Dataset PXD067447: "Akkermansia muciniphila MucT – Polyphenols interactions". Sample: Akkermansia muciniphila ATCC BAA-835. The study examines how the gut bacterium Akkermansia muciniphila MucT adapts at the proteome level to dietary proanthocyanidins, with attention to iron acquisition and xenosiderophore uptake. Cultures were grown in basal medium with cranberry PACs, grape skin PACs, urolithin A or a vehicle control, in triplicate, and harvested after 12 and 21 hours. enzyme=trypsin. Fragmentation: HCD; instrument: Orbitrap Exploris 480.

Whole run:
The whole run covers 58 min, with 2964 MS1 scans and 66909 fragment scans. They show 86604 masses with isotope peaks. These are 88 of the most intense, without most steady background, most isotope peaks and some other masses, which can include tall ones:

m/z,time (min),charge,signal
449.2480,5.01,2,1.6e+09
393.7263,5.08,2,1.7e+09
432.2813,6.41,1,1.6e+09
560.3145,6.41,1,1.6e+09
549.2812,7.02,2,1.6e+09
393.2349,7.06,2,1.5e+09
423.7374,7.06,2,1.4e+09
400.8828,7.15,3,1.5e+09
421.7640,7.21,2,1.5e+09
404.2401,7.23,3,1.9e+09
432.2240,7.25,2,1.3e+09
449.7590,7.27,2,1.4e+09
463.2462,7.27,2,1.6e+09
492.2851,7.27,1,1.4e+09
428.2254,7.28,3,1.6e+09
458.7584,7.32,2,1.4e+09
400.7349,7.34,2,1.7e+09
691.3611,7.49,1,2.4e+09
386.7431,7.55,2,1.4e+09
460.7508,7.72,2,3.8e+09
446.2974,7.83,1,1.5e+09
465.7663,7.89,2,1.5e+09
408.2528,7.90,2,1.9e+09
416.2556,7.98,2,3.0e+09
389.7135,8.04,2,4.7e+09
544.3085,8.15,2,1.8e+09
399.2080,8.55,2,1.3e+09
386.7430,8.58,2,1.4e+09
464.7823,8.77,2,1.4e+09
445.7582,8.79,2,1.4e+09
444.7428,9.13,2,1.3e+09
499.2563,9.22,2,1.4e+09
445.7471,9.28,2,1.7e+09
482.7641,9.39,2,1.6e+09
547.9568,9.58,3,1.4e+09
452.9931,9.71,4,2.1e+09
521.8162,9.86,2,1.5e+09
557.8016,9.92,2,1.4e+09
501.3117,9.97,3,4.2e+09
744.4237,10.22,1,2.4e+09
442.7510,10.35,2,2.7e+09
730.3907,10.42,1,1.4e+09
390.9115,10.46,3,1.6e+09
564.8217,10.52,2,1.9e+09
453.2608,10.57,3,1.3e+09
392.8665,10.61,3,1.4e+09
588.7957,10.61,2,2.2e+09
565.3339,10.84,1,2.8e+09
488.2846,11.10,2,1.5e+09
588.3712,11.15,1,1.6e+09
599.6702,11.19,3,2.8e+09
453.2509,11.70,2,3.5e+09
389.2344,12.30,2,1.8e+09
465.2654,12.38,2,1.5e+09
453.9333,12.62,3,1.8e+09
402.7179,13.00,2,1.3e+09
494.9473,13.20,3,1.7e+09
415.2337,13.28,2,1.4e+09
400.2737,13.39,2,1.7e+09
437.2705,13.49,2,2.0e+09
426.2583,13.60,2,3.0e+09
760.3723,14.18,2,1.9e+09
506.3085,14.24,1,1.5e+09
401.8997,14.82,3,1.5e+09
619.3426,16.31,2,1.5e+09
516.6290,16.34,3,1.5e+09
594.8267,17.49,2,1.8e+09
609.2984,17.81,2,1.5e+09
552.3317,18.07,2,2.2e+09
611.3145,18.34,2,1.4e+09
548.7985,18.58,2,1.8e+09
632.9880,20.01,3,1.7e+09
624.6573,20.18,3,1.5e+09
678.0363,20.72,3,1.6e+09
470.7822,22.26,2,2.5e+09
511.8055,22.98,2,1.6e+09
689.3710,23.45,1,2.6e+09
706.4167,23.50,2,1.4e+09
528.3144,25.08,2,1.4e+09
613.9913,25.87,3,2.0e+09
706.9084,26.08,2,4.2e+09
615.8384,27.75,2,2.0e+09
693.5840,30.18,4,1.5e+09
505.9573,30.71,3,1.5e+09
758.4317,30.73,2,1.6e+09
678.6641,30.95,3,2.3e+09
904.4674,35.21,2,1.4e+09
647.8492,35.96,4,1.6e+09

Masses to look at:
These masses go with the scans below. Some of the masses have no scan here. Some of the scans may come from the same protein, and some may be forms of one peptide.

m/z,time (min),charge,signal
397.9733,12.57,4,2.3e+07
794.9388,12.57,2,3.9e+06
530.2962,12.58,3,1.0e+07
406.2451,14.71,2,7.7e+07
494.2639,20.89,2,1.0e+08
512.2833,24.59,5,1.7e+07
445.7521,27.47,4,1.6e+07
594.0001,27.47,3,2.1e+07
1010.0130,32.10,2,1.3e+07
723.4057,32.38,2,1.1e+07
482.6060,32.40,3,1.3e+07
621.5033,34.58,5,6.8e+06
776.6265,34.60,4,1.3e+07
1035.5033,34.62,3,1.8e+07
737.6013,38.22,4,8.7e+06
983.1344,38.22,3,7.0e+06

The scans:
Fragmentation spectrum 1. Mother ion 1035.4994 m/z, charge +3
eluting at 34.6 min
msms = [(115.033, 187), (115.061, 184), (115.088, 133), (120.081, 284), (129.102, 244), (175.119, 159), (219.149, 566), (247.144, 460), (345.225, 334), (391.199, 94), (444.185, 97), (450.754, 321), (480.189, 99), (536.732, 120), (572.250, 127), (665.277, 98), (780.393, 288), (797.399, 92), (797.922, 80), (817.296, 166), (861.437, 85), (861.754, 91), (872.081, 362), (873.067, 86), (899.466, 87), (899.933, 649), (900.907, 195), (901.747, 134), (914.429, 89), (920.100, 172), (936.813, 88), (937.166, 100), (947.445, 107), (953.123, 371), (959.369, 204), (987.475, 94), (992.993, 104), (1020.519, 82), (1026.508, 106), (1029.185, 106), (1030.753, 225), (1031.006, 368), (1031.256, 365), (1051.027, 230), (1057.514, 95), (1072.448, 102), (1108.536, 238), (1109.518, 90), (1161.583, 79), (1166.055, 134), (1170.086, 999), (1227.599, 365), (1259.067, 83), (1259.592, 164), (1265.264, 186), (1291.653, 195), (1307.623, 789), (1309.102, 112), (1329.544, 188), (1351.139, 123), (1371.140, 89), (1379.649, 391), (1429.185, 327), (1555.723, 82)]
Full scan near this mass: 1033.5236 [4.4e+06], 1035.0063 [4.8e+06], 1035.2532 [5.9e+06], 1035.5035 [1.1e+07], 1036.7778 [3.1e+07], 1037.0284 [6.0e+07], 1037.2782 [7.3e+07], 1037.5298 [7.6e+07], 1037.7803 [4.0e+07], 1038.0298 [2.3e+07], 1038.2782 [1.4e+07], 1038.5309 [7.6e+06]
Peak annotations:
  175.12 y1 +R
  1051.03 y16 2+
  1108.54 y17 2+ +D
  1166.06 y18 2+ +D
  1307.62 y20 2+ +PW
  1351.14 y21 2+ +S
  1379.65 y22 2+ +G
  920.10 y22 3+
  1429.19 y23 2+ +V
  953.12 y23 3+
  247.14 b2 +FV
  1371.14 y22-NH3 2+
  219.15 a2
  120.08 imm(F)
Proposed peptide: FVVGSPWDDKSYEWSNEHVNLPWRR as its M+1 isotope
Conf.: 0.90

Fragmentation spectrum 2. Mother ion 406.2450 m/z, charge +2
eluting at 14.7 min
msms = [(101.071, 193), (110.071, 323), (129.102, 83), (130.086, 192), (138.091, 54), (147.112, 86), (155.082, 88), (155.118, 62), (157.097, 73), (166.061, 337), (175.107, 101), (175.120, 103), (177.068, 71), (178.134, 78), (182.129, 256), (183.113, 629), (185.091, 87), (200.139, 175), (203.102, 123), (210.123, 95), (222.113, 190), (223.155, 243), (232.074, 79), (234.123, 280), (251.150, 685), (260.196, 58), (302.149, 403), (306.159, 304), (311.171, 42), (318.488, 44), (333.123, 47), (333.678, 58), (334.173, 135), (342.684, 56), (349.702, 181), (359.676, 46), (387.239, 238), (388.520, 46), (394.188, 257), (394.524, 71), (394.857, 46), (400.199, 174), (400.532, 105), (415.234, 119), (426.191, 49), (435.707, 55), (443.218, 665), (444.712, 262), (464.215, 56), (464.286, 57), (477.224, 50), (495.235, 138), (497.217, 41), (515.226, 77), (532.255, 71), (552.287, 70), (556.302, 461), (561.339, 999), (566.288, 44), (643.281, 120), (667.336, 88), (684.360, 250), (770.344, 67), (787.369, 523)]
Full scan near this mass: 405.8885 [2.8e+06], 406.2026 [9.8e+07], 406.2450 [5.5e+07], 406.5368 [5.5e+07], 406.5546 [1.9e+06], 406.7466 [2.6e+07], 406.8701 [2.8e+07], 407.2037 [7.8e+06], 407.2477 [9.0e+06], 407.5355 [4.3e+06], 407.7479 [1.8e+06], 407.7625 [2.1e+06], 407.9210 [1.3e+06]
Peak annotations:
  147.11 y1 +K
  260.20 y2 +I
  464.29 y4 +GF
  561.34 y5 +P
  349.70 y6 2+ +H
  251.15 b2 +LH
  552.29 b5 +PGF
  129.10 y1-H2O
  130.09 y1-NH3
  223.16 a2
  302.15 internal-PGF
  415.23 internal-PGFI
  110.07 imm(H)
Proposed peptide: LHPGFIK
Conf.: 0.75
Probable co-eluting peptide: QVTTCQLHMR/3 at m/z 406.20, with y1 175.12, y2 306.16, y3 443.22, y4 556.30, y5 684.36, y6 787.37

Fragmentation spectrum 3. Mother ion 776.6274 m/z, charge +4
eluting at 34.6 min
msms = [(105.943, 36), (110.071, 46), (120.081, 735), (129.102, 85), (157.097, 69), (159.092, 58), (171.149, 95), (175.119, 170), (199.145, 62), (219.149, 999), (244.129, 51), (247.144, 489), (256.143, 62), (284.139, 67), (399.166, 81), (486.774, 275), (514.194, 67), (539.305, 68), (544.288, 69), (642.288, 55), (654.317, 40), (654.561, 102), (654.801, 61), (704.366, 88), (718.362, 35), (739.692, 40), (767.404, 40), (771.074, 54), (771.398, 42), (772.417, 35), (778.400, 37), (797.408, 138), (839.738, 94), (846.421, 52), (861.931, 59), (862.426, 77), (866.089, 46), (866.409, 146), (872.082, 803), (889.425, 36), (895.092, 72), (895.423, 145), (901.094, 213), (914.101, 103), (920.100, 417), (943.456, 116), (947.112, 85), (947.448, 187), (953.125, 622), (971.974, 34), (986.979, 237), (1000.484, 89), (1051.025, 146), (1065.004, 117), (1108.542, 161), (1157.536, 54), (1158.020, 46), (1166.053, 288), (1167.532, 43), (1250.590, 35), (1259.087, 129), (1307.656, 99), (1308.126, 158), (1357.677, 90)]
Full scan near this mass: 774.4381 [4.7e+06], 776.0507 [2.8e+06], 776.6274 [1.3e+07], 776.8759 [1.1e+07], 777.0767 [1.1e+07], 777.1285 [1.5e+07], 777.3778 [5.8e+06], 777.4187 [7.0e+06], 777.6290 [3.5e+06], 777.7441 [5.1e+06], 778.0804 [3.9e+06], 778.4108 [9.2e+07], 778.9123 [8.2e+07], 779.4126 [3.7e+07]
Peak annotations:
  175.12 y1 +R
  539.31 y8 2+
  704.37 y11 2+ +SNE
  797.41 y12 2+ +W
  861.93 y13 2+ +E
  943.46 y14 2+ +Y
  986.98 y15 2+ +S
  1051.03 y16 2+ +K
  1108.54 y17 2+ +D
  1166.05 y18 2+ +D
  1259.09 y19 2+ +W
  839.74 y19 3+
  872.08 y20 3+ +P
  901.09 y21 3+ +S
  920.10 y22 3+ +G
  953.13 y23 3+ +V
  247.14 b2 +FV
  1157.54 y18-NH3 2+
  1250.59 y19-NH3 2+
  219.15 a2
  129.10 internal-VG-CO
  157.10 internal-VG
  171.15 internal-VV-CO
  199.15 internal-VV
  244.13 internal-DK
  256.14 internal-PW-CO
  284.14 internal-PW
  399.17 internal-PWD
  514.19 internal-PWDD
  642.29 internal-PWDDK
  110.07 imm(H)
  120.08 imm(F)
  159.09 imm(W)
  862.43 y13 2+ isotope
Proposed peptide: FVVGSPWDDKSYEWSNEHVNLPWRR
Conf.: 0.99

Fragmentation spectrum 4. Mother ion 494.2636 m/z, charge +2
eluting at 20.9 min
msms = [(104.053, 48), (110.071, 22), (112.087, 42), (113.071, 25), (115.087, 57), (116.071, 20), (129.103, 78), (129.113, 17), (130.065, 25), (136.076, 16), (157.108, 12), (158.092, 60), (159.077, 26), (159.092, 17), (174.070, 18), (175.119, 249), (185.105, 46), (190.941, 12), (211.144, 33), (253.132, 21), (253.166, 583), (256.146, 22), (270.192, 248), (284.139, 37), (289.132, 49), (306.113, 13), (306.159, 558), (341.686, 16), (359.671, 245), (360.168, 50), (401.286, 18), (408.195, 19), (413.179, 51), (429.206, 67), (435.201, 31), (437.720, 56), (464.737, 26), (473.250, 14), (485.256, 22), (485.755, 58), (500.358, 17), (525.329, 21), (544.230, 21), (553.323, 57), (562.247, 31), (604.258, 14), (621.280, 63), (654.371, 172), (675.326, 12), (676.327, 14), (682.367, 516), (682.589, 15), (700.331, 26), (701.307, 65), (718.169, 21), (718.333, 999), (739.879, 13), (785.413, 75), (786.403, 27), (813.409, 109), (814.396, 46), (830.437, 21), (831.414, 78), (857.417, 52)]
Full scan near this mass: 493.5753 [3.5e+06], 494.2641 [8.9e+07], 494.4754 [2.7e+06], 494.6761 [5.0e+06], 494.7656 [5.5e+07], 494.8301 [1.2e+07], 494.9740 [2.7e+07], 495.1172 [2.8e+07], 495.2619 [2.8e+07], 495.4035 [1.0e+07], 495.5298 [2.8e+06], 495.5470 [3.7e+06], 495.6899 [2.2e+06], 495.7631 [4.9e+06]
Peak annotations:
  175.12 y1 +R
  306.16 y2 +M
  435.20 y3 +E
  621.28 y4 +W
  718.33 y5 +P
  359.67 y5 2+
  437.72 y6 2+ +R
  270.19 b2 +LR
  553.32 b4 +PW
  682.37 b5 +E
  341.69 b5 2+
  813.41 b6 +M
  157.11 y1-H2O
  158.09 y1-NH3
  289.13 y2-NH3
  604.26 y4-NH3
  701.31 y5-NH3
  429.21 y6-NH3 2+
  253.17 b2-NH3
  525.33 a4
  654.37 a5
  785.41 a6
  485.26 parent-H2O 2+
  256.15 internal-PW-CO
  284.14 internal-PW
  413.18 internal-PWE
  104.05 imm(M)
  112.09 imm(R-NH3)
  129.11 imm(R)
  159.09 imm(W)
Proposed peptide: LRPWEMR
Conf.: 0.99

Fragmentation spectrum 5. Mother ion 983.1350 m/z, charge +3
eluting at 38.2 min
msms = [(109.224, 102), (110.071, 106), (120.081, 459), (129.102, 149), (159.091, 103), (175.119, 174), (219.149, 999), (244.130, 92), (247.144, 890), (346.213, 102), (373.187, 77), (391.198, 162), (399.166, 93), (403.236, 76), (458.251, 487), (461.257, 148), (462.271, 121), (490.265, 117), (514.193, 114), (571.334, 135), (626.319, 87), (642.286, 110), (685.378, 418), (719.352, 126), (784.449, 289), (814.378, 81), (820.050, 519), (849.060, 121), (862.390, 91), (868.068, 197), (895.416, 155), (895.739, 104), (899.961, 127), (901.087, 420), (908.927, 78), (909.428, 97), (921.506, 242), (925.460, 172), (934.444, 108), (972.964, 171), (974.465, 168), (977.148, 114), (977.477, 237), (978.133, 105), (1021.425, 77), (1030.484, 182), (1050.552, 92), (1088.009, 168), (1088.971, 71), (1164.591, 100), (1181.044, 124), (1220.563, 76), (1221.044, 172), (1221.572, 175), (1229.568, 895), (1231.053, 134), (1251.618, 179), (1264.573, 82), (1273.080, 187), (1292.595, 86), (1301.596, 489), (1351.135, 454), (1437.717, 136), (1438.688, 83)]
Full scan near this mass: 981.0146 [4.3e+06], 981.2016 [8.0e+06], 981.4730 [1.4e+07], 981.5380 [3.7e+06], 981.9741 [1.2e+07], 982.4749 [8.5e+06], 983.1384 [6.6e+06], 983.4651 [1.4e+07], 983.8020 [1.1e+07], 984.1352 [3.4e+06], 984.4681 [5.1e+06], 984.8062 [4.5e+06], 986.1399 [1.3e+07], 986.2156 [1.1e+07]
Relative to scan 3, the neutral mass is about 156.10 Da lighter. Shared peaks include that scan's b2 and y1. Shifted by that mass, divided by the ion's charge: that scan's y8 2+ to 461.26 (y7 2+ here), y11 2+ to 626.32 (y10 2+ here), y12 2+ to 719.35 (y11 2+ here), y15 2+ to 908.93 (y14 2+ here), y16 2+ to 972.96 (y15 2+ here).
Peak annotations:
  175.12 y1 +R
  458.25 y3 +PW
  571.33 y4 +L
  685.38 y5 +N
  784.45 y6 +V
  921.51 y7 +H
  461.26 y7 2+
  1050.55 y8 +E
  1164.59 y9 +N
  1251.62 y10 +S
  626.32 y10 2+
  1437.72 y11 +W
  719.35 y11 2+
  908.93 y14 2+ +SYE
  972.96 y15 2+ +K
  1030.48 y16 2+ +D
  1088.01 y17 2+ +D
  1181.04 y18 2+ +W
  1229.57 y19 2+ +P
  1273.08 y20 2+ +S
  1301.60 y21 2+ +G
  868.07 y21 3+
  1351.14 y22 2+ +V
  901.09 y22 3+
  247.14 b2 +FV
  346.21 b3 +V
  403.24 b4 +G
  490.27 b5 +S
  1220.56 y19-H2O 2+
  1221.04 y19-NH3 2+
  1264.57 y20-NH3 2+
  1292.60 y21-H2O 2+
  219.15 a2
  462.27 a5
  244.13 internal-DK
  399.17 internal-PWD
  514.19 internal-PWDD
  642.29 internal-PWDDK
  110.07 imm(H)
  120.08 imm(F)
  159.09 imm(W)
  909.43 y14 2+ isotope
Proposed peptide: FVVGSPWDDKSYEWSNEHVNLPWR
Conf.: 0.99

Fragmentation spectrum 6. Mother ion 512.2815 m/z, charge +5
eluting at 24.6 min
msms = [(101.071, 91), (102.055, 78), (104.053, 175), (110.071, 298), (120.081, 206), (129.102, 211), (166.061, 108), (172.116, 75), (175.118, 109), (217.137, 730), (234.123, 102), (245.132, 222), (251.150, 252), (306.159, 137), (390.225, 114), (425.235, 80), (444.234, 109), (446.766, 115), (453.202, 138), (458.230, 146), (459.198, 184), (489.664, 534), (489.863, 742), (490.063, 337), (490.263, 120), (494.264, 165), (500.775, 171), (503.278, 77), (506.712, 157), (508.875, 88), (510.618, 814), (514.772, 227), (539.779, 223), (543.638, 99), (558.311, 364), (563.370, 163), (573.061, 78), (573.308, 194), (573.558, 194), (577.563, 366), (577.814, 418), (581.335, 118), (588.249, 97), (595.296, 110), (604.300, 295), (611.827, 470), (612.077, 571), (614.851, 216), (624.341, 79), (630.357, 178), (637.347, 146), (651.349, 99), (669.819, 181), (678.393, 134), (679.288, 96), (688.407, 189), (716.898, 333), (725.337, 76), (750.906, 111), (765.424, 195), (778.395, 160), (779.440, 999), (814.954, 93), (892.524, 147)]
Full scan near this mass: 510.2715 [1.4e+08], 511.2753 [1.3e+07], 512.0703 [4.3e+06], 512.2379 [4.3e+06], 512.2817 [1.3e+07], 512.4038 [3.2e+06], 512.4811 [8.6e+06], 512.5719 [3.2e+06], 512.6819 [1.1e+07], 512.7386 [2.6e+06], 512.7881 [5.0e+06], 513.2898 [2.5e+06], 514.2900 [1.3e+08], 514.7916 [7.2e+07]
Peak annotations:
  175.12 y1 +R
  306.16 y2 +M
  494.26 y7 2+
  558.31 y8 2+ +K
  614.85 y9 2+ +I
  716.90 y11 2+ +GF
  765.42 y12 2+ +P
  510.62 y12 3+
  489.66 y19 5+
  251.15 b2 +LH
  778.40 b6
  514.77 b8 2+ +LH
  508.88 parent-NH3 5+
  101.07 imm(Q)
  102.06 imm(E)
  104.05 imm(M)
  110.07 imm(H)
  120.08 imm(F)
  489.86 y19 5+ isotope
  490.06 y19 5+ 2nd isotope
  490.26 y19 5+ 3rd isotope
Proposed peptide: LHQENRLHPGFIKLRPWEMR
Conf.: 0.90

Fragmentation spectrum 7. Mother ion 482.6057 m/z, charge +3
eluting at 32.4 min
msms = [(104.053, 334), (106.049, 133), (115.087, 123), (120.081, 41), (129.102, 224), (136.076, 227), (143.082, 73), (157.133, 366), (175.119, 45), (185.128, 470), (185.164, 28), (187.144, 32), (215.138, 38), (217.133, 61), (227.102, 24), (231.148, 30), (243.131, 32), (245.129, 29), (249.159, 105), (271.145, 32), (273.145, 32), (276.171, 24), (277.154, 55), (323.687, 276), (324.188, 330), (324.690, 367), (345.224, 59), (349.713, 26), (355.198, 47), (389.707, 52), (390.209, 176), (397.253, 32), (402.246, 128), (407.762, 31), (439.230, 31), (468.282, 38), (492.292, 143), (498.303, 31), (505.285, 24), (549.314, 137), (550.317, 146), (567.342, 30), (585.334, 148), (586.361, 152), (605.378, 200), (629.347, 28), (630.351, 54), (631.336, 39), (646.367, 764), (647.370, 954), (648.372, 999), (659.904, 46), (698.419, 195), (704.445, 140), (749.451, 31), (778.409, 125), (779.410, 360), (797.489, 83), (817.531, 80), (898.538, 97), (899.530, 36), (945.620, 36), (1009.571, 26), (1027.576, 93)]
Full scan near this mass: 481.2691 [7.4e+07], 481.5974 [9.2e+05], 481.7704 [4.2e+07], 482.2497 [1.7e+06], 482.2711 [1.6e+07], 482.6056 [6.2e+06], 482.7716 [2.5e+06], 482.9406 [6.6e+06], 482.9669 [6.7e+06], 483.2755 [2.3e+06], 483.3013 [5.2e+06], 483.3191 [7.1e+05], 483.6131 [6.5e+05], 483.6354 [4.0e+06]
Peak annotations:
  397.25 y3 +HLK
  498.30 y4 +T
  585.33 y5 +S
  698.42 y6 +L
  349.71 y6 2+
  797.49 y7 +V
  898.54 y8 +T
  1027.58 y9 +E
  143.08 b2 +AA
  129.10 y1-H2O
  1009.57 y9-H2O
  505.29 y9-H2O 2+
  115.09 a2
  136.08 imm(Y)
Proposed peptide: AAYLETVLSTHLK
Conf.: 0.90
Probable co-eluting peptide: KFPEKLVLFLGR/3 at m/z 482.97, with y1 175.12, b2 276.17, y3 345.22, y4 492.29, y5 605.38, y6 704.45, y7 817.53, y8 945.62

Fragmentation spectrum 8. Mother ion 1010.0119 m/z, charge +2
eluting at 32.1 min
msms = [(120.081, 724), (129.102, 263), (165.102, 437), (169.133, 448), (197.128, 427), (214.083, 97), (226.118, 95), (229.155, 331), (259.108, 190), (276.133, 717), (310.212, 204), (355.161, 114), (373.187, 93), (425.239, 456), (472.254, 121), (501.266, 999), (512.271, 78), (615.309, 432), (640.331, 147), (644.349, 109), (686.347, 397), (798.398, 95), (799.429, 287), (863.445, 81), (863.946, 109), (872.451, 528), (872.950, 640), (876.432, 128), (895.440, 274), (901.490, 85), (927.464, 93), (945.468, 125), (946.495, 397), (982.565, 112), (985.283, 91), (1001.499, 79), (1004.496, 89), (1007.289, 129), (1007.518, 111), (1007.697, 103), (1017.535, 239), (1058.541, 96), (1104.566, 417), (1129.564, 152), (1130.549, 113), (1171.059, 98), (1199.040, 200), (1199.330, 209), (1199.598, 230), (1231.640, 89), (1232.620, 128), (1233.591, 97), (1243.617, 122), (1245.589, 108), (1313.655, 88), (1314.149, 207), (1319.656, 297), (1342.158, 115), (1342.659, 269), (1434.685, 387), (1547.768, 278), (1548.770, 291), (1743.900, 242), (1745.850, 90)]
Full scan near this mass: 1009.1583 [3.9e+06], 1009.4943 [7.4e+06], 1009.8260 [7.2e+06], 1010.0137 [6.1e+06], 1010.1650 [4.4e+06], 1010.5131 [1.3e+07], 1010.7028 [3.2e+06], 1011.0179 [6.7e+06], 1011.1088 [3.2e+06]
Peak annotations:
  501.27 y4
  615.31 y5 +N
  686.35 y6 +A
  799.43 y7 +L
  946.50 y8 +F
  1017.54 y9 +A
  1104.57 y10 +S
  1232.62 y11 +Q
  1319.66 y12 +S
  1434.69 y13 +D
  1547.77 y14 +L
  872.45 y16 2+ +PV
  276.13 b2 +FQ
  373.19 b3 +P
  472.25 b4 +V
  129.10 y1-H2O
  863.45 y16-H2O 2+
  927.46 y17-H2O 2+
  259.11 b2-NH3
  1001.50 parent-NH3 2+
  169.13 internal-PV-CO
  197.13 internal-PV
  226.12 internal-QP
  310.21 internal-PVL
  355.16 internal-PQE
  425.24 internal-PVLD
  512.27 internal-PVLDS
  640.33 internal-PVLDSQ
  120.08 imm(F)
  863.95 y16-H2O 2+ isotope
  872.95 y16 2+ isotope
  1548.77 y14 isotope
Proposed peptide: FQPVLDSQSAFLANPQEK
Conf.: 0.99

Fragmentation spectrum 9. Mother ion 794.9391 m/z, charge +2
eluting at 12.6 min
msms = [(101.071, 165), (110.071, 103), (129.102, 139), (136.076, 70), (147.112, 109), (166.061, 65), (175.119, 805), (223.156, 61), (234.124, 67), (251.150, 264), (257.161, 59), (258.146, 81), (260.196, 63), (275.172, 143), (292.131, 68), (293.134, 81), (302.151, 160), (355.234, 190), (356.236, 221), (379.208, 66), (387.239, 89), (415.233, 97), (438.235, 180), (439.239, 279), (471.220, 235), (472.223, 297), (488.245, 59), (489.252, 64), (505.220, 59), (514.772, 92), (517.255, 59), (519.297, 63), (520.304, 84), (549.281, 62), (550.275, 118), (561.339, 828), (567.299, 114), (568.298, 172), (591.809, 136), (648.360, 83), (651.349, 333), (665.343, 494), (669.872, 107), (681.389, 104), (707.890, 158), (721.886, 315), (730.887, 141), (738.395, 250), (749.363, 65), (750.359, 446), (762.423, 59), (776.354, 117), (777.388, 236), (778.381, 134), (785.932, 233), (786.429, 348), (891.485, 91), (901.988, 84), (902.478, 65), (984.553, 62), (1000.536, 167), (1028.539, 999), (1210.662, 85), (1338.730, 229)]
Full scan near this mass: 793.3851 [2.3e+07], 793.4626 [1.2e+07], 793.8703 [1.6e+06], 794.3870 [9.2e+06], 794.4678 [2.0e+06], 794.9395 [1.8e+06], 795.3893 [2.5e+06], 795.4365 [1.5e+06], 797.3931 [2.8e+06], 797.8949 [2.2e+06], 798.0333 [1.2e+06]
Peak annotations:
  147.11 y1 +K
  260.20 y2 +I
  561.34 y5 +PGF
  1210.66 y10
  1338.73 y11 +Q
  669.87 y11 2+
  738.40 y12 2+ +H
  251.15 b2 +LH
  379.21 b3 +Q
  891.49 b7
  1028.54 b8 +H
  514.77 b8 2+
  591.81 b10 2+ +PG
  665.34 b11 2+ +F
  721.89 b12 2+ +I
  129.10 y1-H2O
  223.16 a2
  1000.54 a8
  785.93 parent-H2O 2+
  786.43 parent-NH3 2+
  302.15 internal-PGF
  415.23 internal-PGFI
  101.07 imm(Q)
  110.07 imm(H)
Proposed peptide: LHQENRLHPGFIK
Conf.: 0.99

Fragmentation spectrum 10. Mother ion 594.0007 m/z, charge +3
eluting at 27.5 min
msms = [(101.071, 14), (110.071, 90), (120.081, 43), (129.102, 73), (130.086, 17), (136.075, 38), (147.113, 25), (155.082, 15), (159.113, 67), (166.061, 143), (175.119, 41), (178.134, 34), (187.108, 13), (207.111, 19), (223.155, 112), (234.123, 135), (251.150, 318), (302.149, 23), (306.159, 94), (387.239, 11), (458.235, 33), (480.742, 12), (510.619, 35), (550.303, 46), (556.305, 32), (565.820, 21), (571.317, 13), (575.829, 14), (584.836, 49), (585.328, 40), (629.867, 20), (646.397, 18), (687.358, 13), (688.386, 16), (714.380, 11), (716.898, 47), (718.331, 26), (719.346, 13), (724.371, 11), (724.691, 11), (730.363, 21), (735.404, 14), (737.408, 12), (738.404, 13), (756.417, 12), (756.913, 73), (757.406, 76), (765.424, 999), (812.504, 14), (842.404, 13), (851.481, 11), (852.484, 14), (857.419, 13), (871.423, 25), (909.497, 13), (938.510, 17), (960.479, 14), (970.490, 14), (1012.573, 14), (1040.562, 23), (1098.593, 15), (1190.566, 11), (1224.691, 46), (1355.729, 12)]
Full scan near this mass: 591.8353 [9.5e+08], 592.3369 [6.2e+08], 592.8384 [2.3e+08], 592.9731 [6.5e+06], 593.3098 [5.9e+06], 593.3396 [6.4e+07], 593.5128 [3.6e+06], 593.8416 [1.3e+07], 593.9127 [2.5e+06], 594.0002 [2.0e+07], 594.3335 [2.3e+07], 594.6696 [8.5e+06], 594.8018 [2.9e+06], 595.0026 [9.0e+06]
Against scan 6, the neutral mass is about 777.39 Da lighter. The peaks in common include that scan's b2, y1, y2, y11 2+, y12 2+ and y12 3+.
Peak annotations:
  175.12 y1 +R
  306.16 y2 +M
  718.33 y5 +PWE
  688.39 y10 2+
  716.90 y11 2+ +G
  765.42 y12 2+ +P
  510.62 y12 3+
  556.31 y13 3+ +H
  251.15 b2 +LH
  970.49 y7-NH3
  1098.59 y8-NH3
  756.42 y12-H2O 2+
  756.91 y12-NH3 2+
  223.16 a2
  155.08 internal-PG
  302.15 internal-PGF
  110.07 imm(H)
  120.08 imm(F)
Proposed peptide: LHPGFIKLRPWEMR
Conf.: 0.90

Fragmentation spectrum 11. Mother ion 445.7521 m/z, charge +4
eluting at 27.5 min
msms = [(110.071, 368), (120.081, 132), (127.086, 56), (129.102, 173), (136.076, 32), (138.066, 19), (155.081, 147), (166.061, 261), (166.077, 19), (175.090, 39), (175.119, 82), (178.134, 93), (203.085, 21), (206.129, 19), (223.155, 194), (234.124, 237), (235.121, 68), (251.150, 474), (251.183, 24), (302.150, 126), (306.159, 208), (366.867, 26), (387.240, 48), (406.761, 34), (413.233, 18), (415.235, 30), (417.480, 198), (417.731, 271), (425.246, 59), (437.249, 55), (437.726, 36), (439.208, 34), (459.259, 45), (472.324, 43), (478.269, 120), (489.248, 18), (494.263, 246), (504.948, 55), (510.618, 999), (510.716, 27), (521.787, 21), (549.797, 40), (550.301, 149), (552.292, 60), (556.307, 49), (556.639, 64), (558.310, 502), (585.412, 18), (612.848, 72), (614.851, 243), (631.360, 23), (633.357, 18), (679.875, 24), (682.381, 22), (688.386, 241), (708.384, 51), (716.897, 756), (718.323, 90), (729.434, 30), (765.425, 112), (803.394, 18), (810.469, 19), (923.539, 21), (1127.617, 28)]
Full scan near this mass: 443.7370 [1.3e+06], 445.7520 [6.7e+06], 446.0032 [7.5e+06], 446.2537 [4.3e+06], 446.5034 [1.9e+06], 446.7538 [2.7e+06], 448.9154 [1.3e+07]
Same neutral mass as scan 10, at another charge and at about the same time. The peaks in common include that scan's b2, y1, y2, y10 2+, y11 2+, y12 2+, y12 3+ and y13 3+.
Peak annotations:
  175.12 y1 +R
  306.16 y2 +M
  494.26 y7 2+
  558.31 y8 2+ +K
  614.85 y9 2+ +I
  688.39 y10 2+ +F
  459.26 y10 3+
  716.90 y11 2+ +G
  478.27 y11 3+
  765.43 y12 2+ +P
  510.62 y12 3+
  556.31 y13 3+ +H
  417.48 y13 4+
  251.15 b2 +LH
  552.29 b5 +PGF
  387.24 b10 3+
  549.80 y8-NH3 2+
  679.88 y10-NH3 2+
  708.38 y11-NH3 2+
  223.16 a2
  127.09 internal-PG-CO
  155.08 internal-PG
  302.15 internal-PGF
  415.24 internal-PGFI
  439.21 internal-HPGF
  110.07 imm(H)
  120.08 imm(F)
  417.73 y13 4+ isotope
  556.64 y13 3+ isotope
Proposed peptide: LHPGFIKLRPWEMR
Conf.: 0.99

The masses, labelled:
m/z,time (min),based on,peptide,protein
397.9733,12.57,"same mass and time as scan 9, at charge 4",LHQENRLHPGFIK,Tetratricopeptide TPR_2 repeat protein (B2UL83)
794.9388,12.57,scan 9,LHQENRLHPGFIK,Tetratricopeptide TPR_2 repeat protein (B2UL83)
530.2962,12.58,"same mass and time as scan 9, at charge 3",LHQENRLHPGFIK,Tetratricopeptide TPR_2 repeat protein (B2UL83)
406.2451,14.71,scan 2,LHPGFIK (uncertain),"Tetratricopeptide TPR_2 repeat protein (B2UL83), if the peptide is right"
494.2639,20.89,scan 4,LRPWEMR,Tetratricopeptide TPR_2 repeat protein (B2UL83)
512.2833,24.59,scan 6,LHQENRLHPGFIKLRPWEMR,Tetratricopeptide TPR_2 repeat protein (B2UL83)
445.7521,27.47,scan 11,LHPGFIKLRPWEMR,Tetratricopeptide TPR_2 repeat protein (B2UL83)
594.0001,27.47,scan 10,LHPGFIKLRPWEMR,Tetratricopeptide TPR_2 repeat protein (B2UL83)
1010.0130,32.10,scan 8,FQPVLDSQSAFLANPQEK,Tetratricopeptide TPR_2 repeat protein (B2UL83)
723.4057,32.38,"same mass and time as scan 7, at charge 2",AAYLETVLSTHLK,Tetratricopeptide TPR_2 repeat protein (B2UL83)
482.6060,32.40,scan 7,AAYLETVLSTHLK,Tetratricopeptide TPR_2 repeat protein (B2UL83)
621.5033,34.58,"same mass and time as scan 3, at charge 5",FVVGSPWDDKSYEWSNEHVNLPWRR,Tetratricopeptide TPR_2 repeat protein (B2UL83)
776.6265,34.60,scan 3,FVVGSPWDDKSYEWSNEHVNLPWRR,Tetratricopeptide TPR_2 repeat protein (B2UL83)
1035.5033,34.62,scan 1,FVVGSPWDDKSYEWSNEHVNLPWRR as its M+1 isotope,Tetratricopeptide TPR_2 repeat protein (B2UL83)
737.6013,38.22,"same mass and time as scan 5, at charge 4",FVVGSPWDDKSYEWSNEHVNLPWR,Tetratricopeptide TPR_2 repeat protein (B2UL83)
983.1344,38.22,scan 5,FVVGSPWDDKSYEWSNEHVNLPWR,Tetratricopeptide TPR_2 repeat protein (B2UL83)

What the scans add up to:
- Scans 1, 3, 4, 5, 6, 7, 8, 9, 10 and 11: 8 peptides of Tetratricopeptide TPR_2 repeat protein (Amuc_0025, B2UL83). These scans cover residues 232-276 and 515-545 of its 777 residues. Scan 2 may belong here too.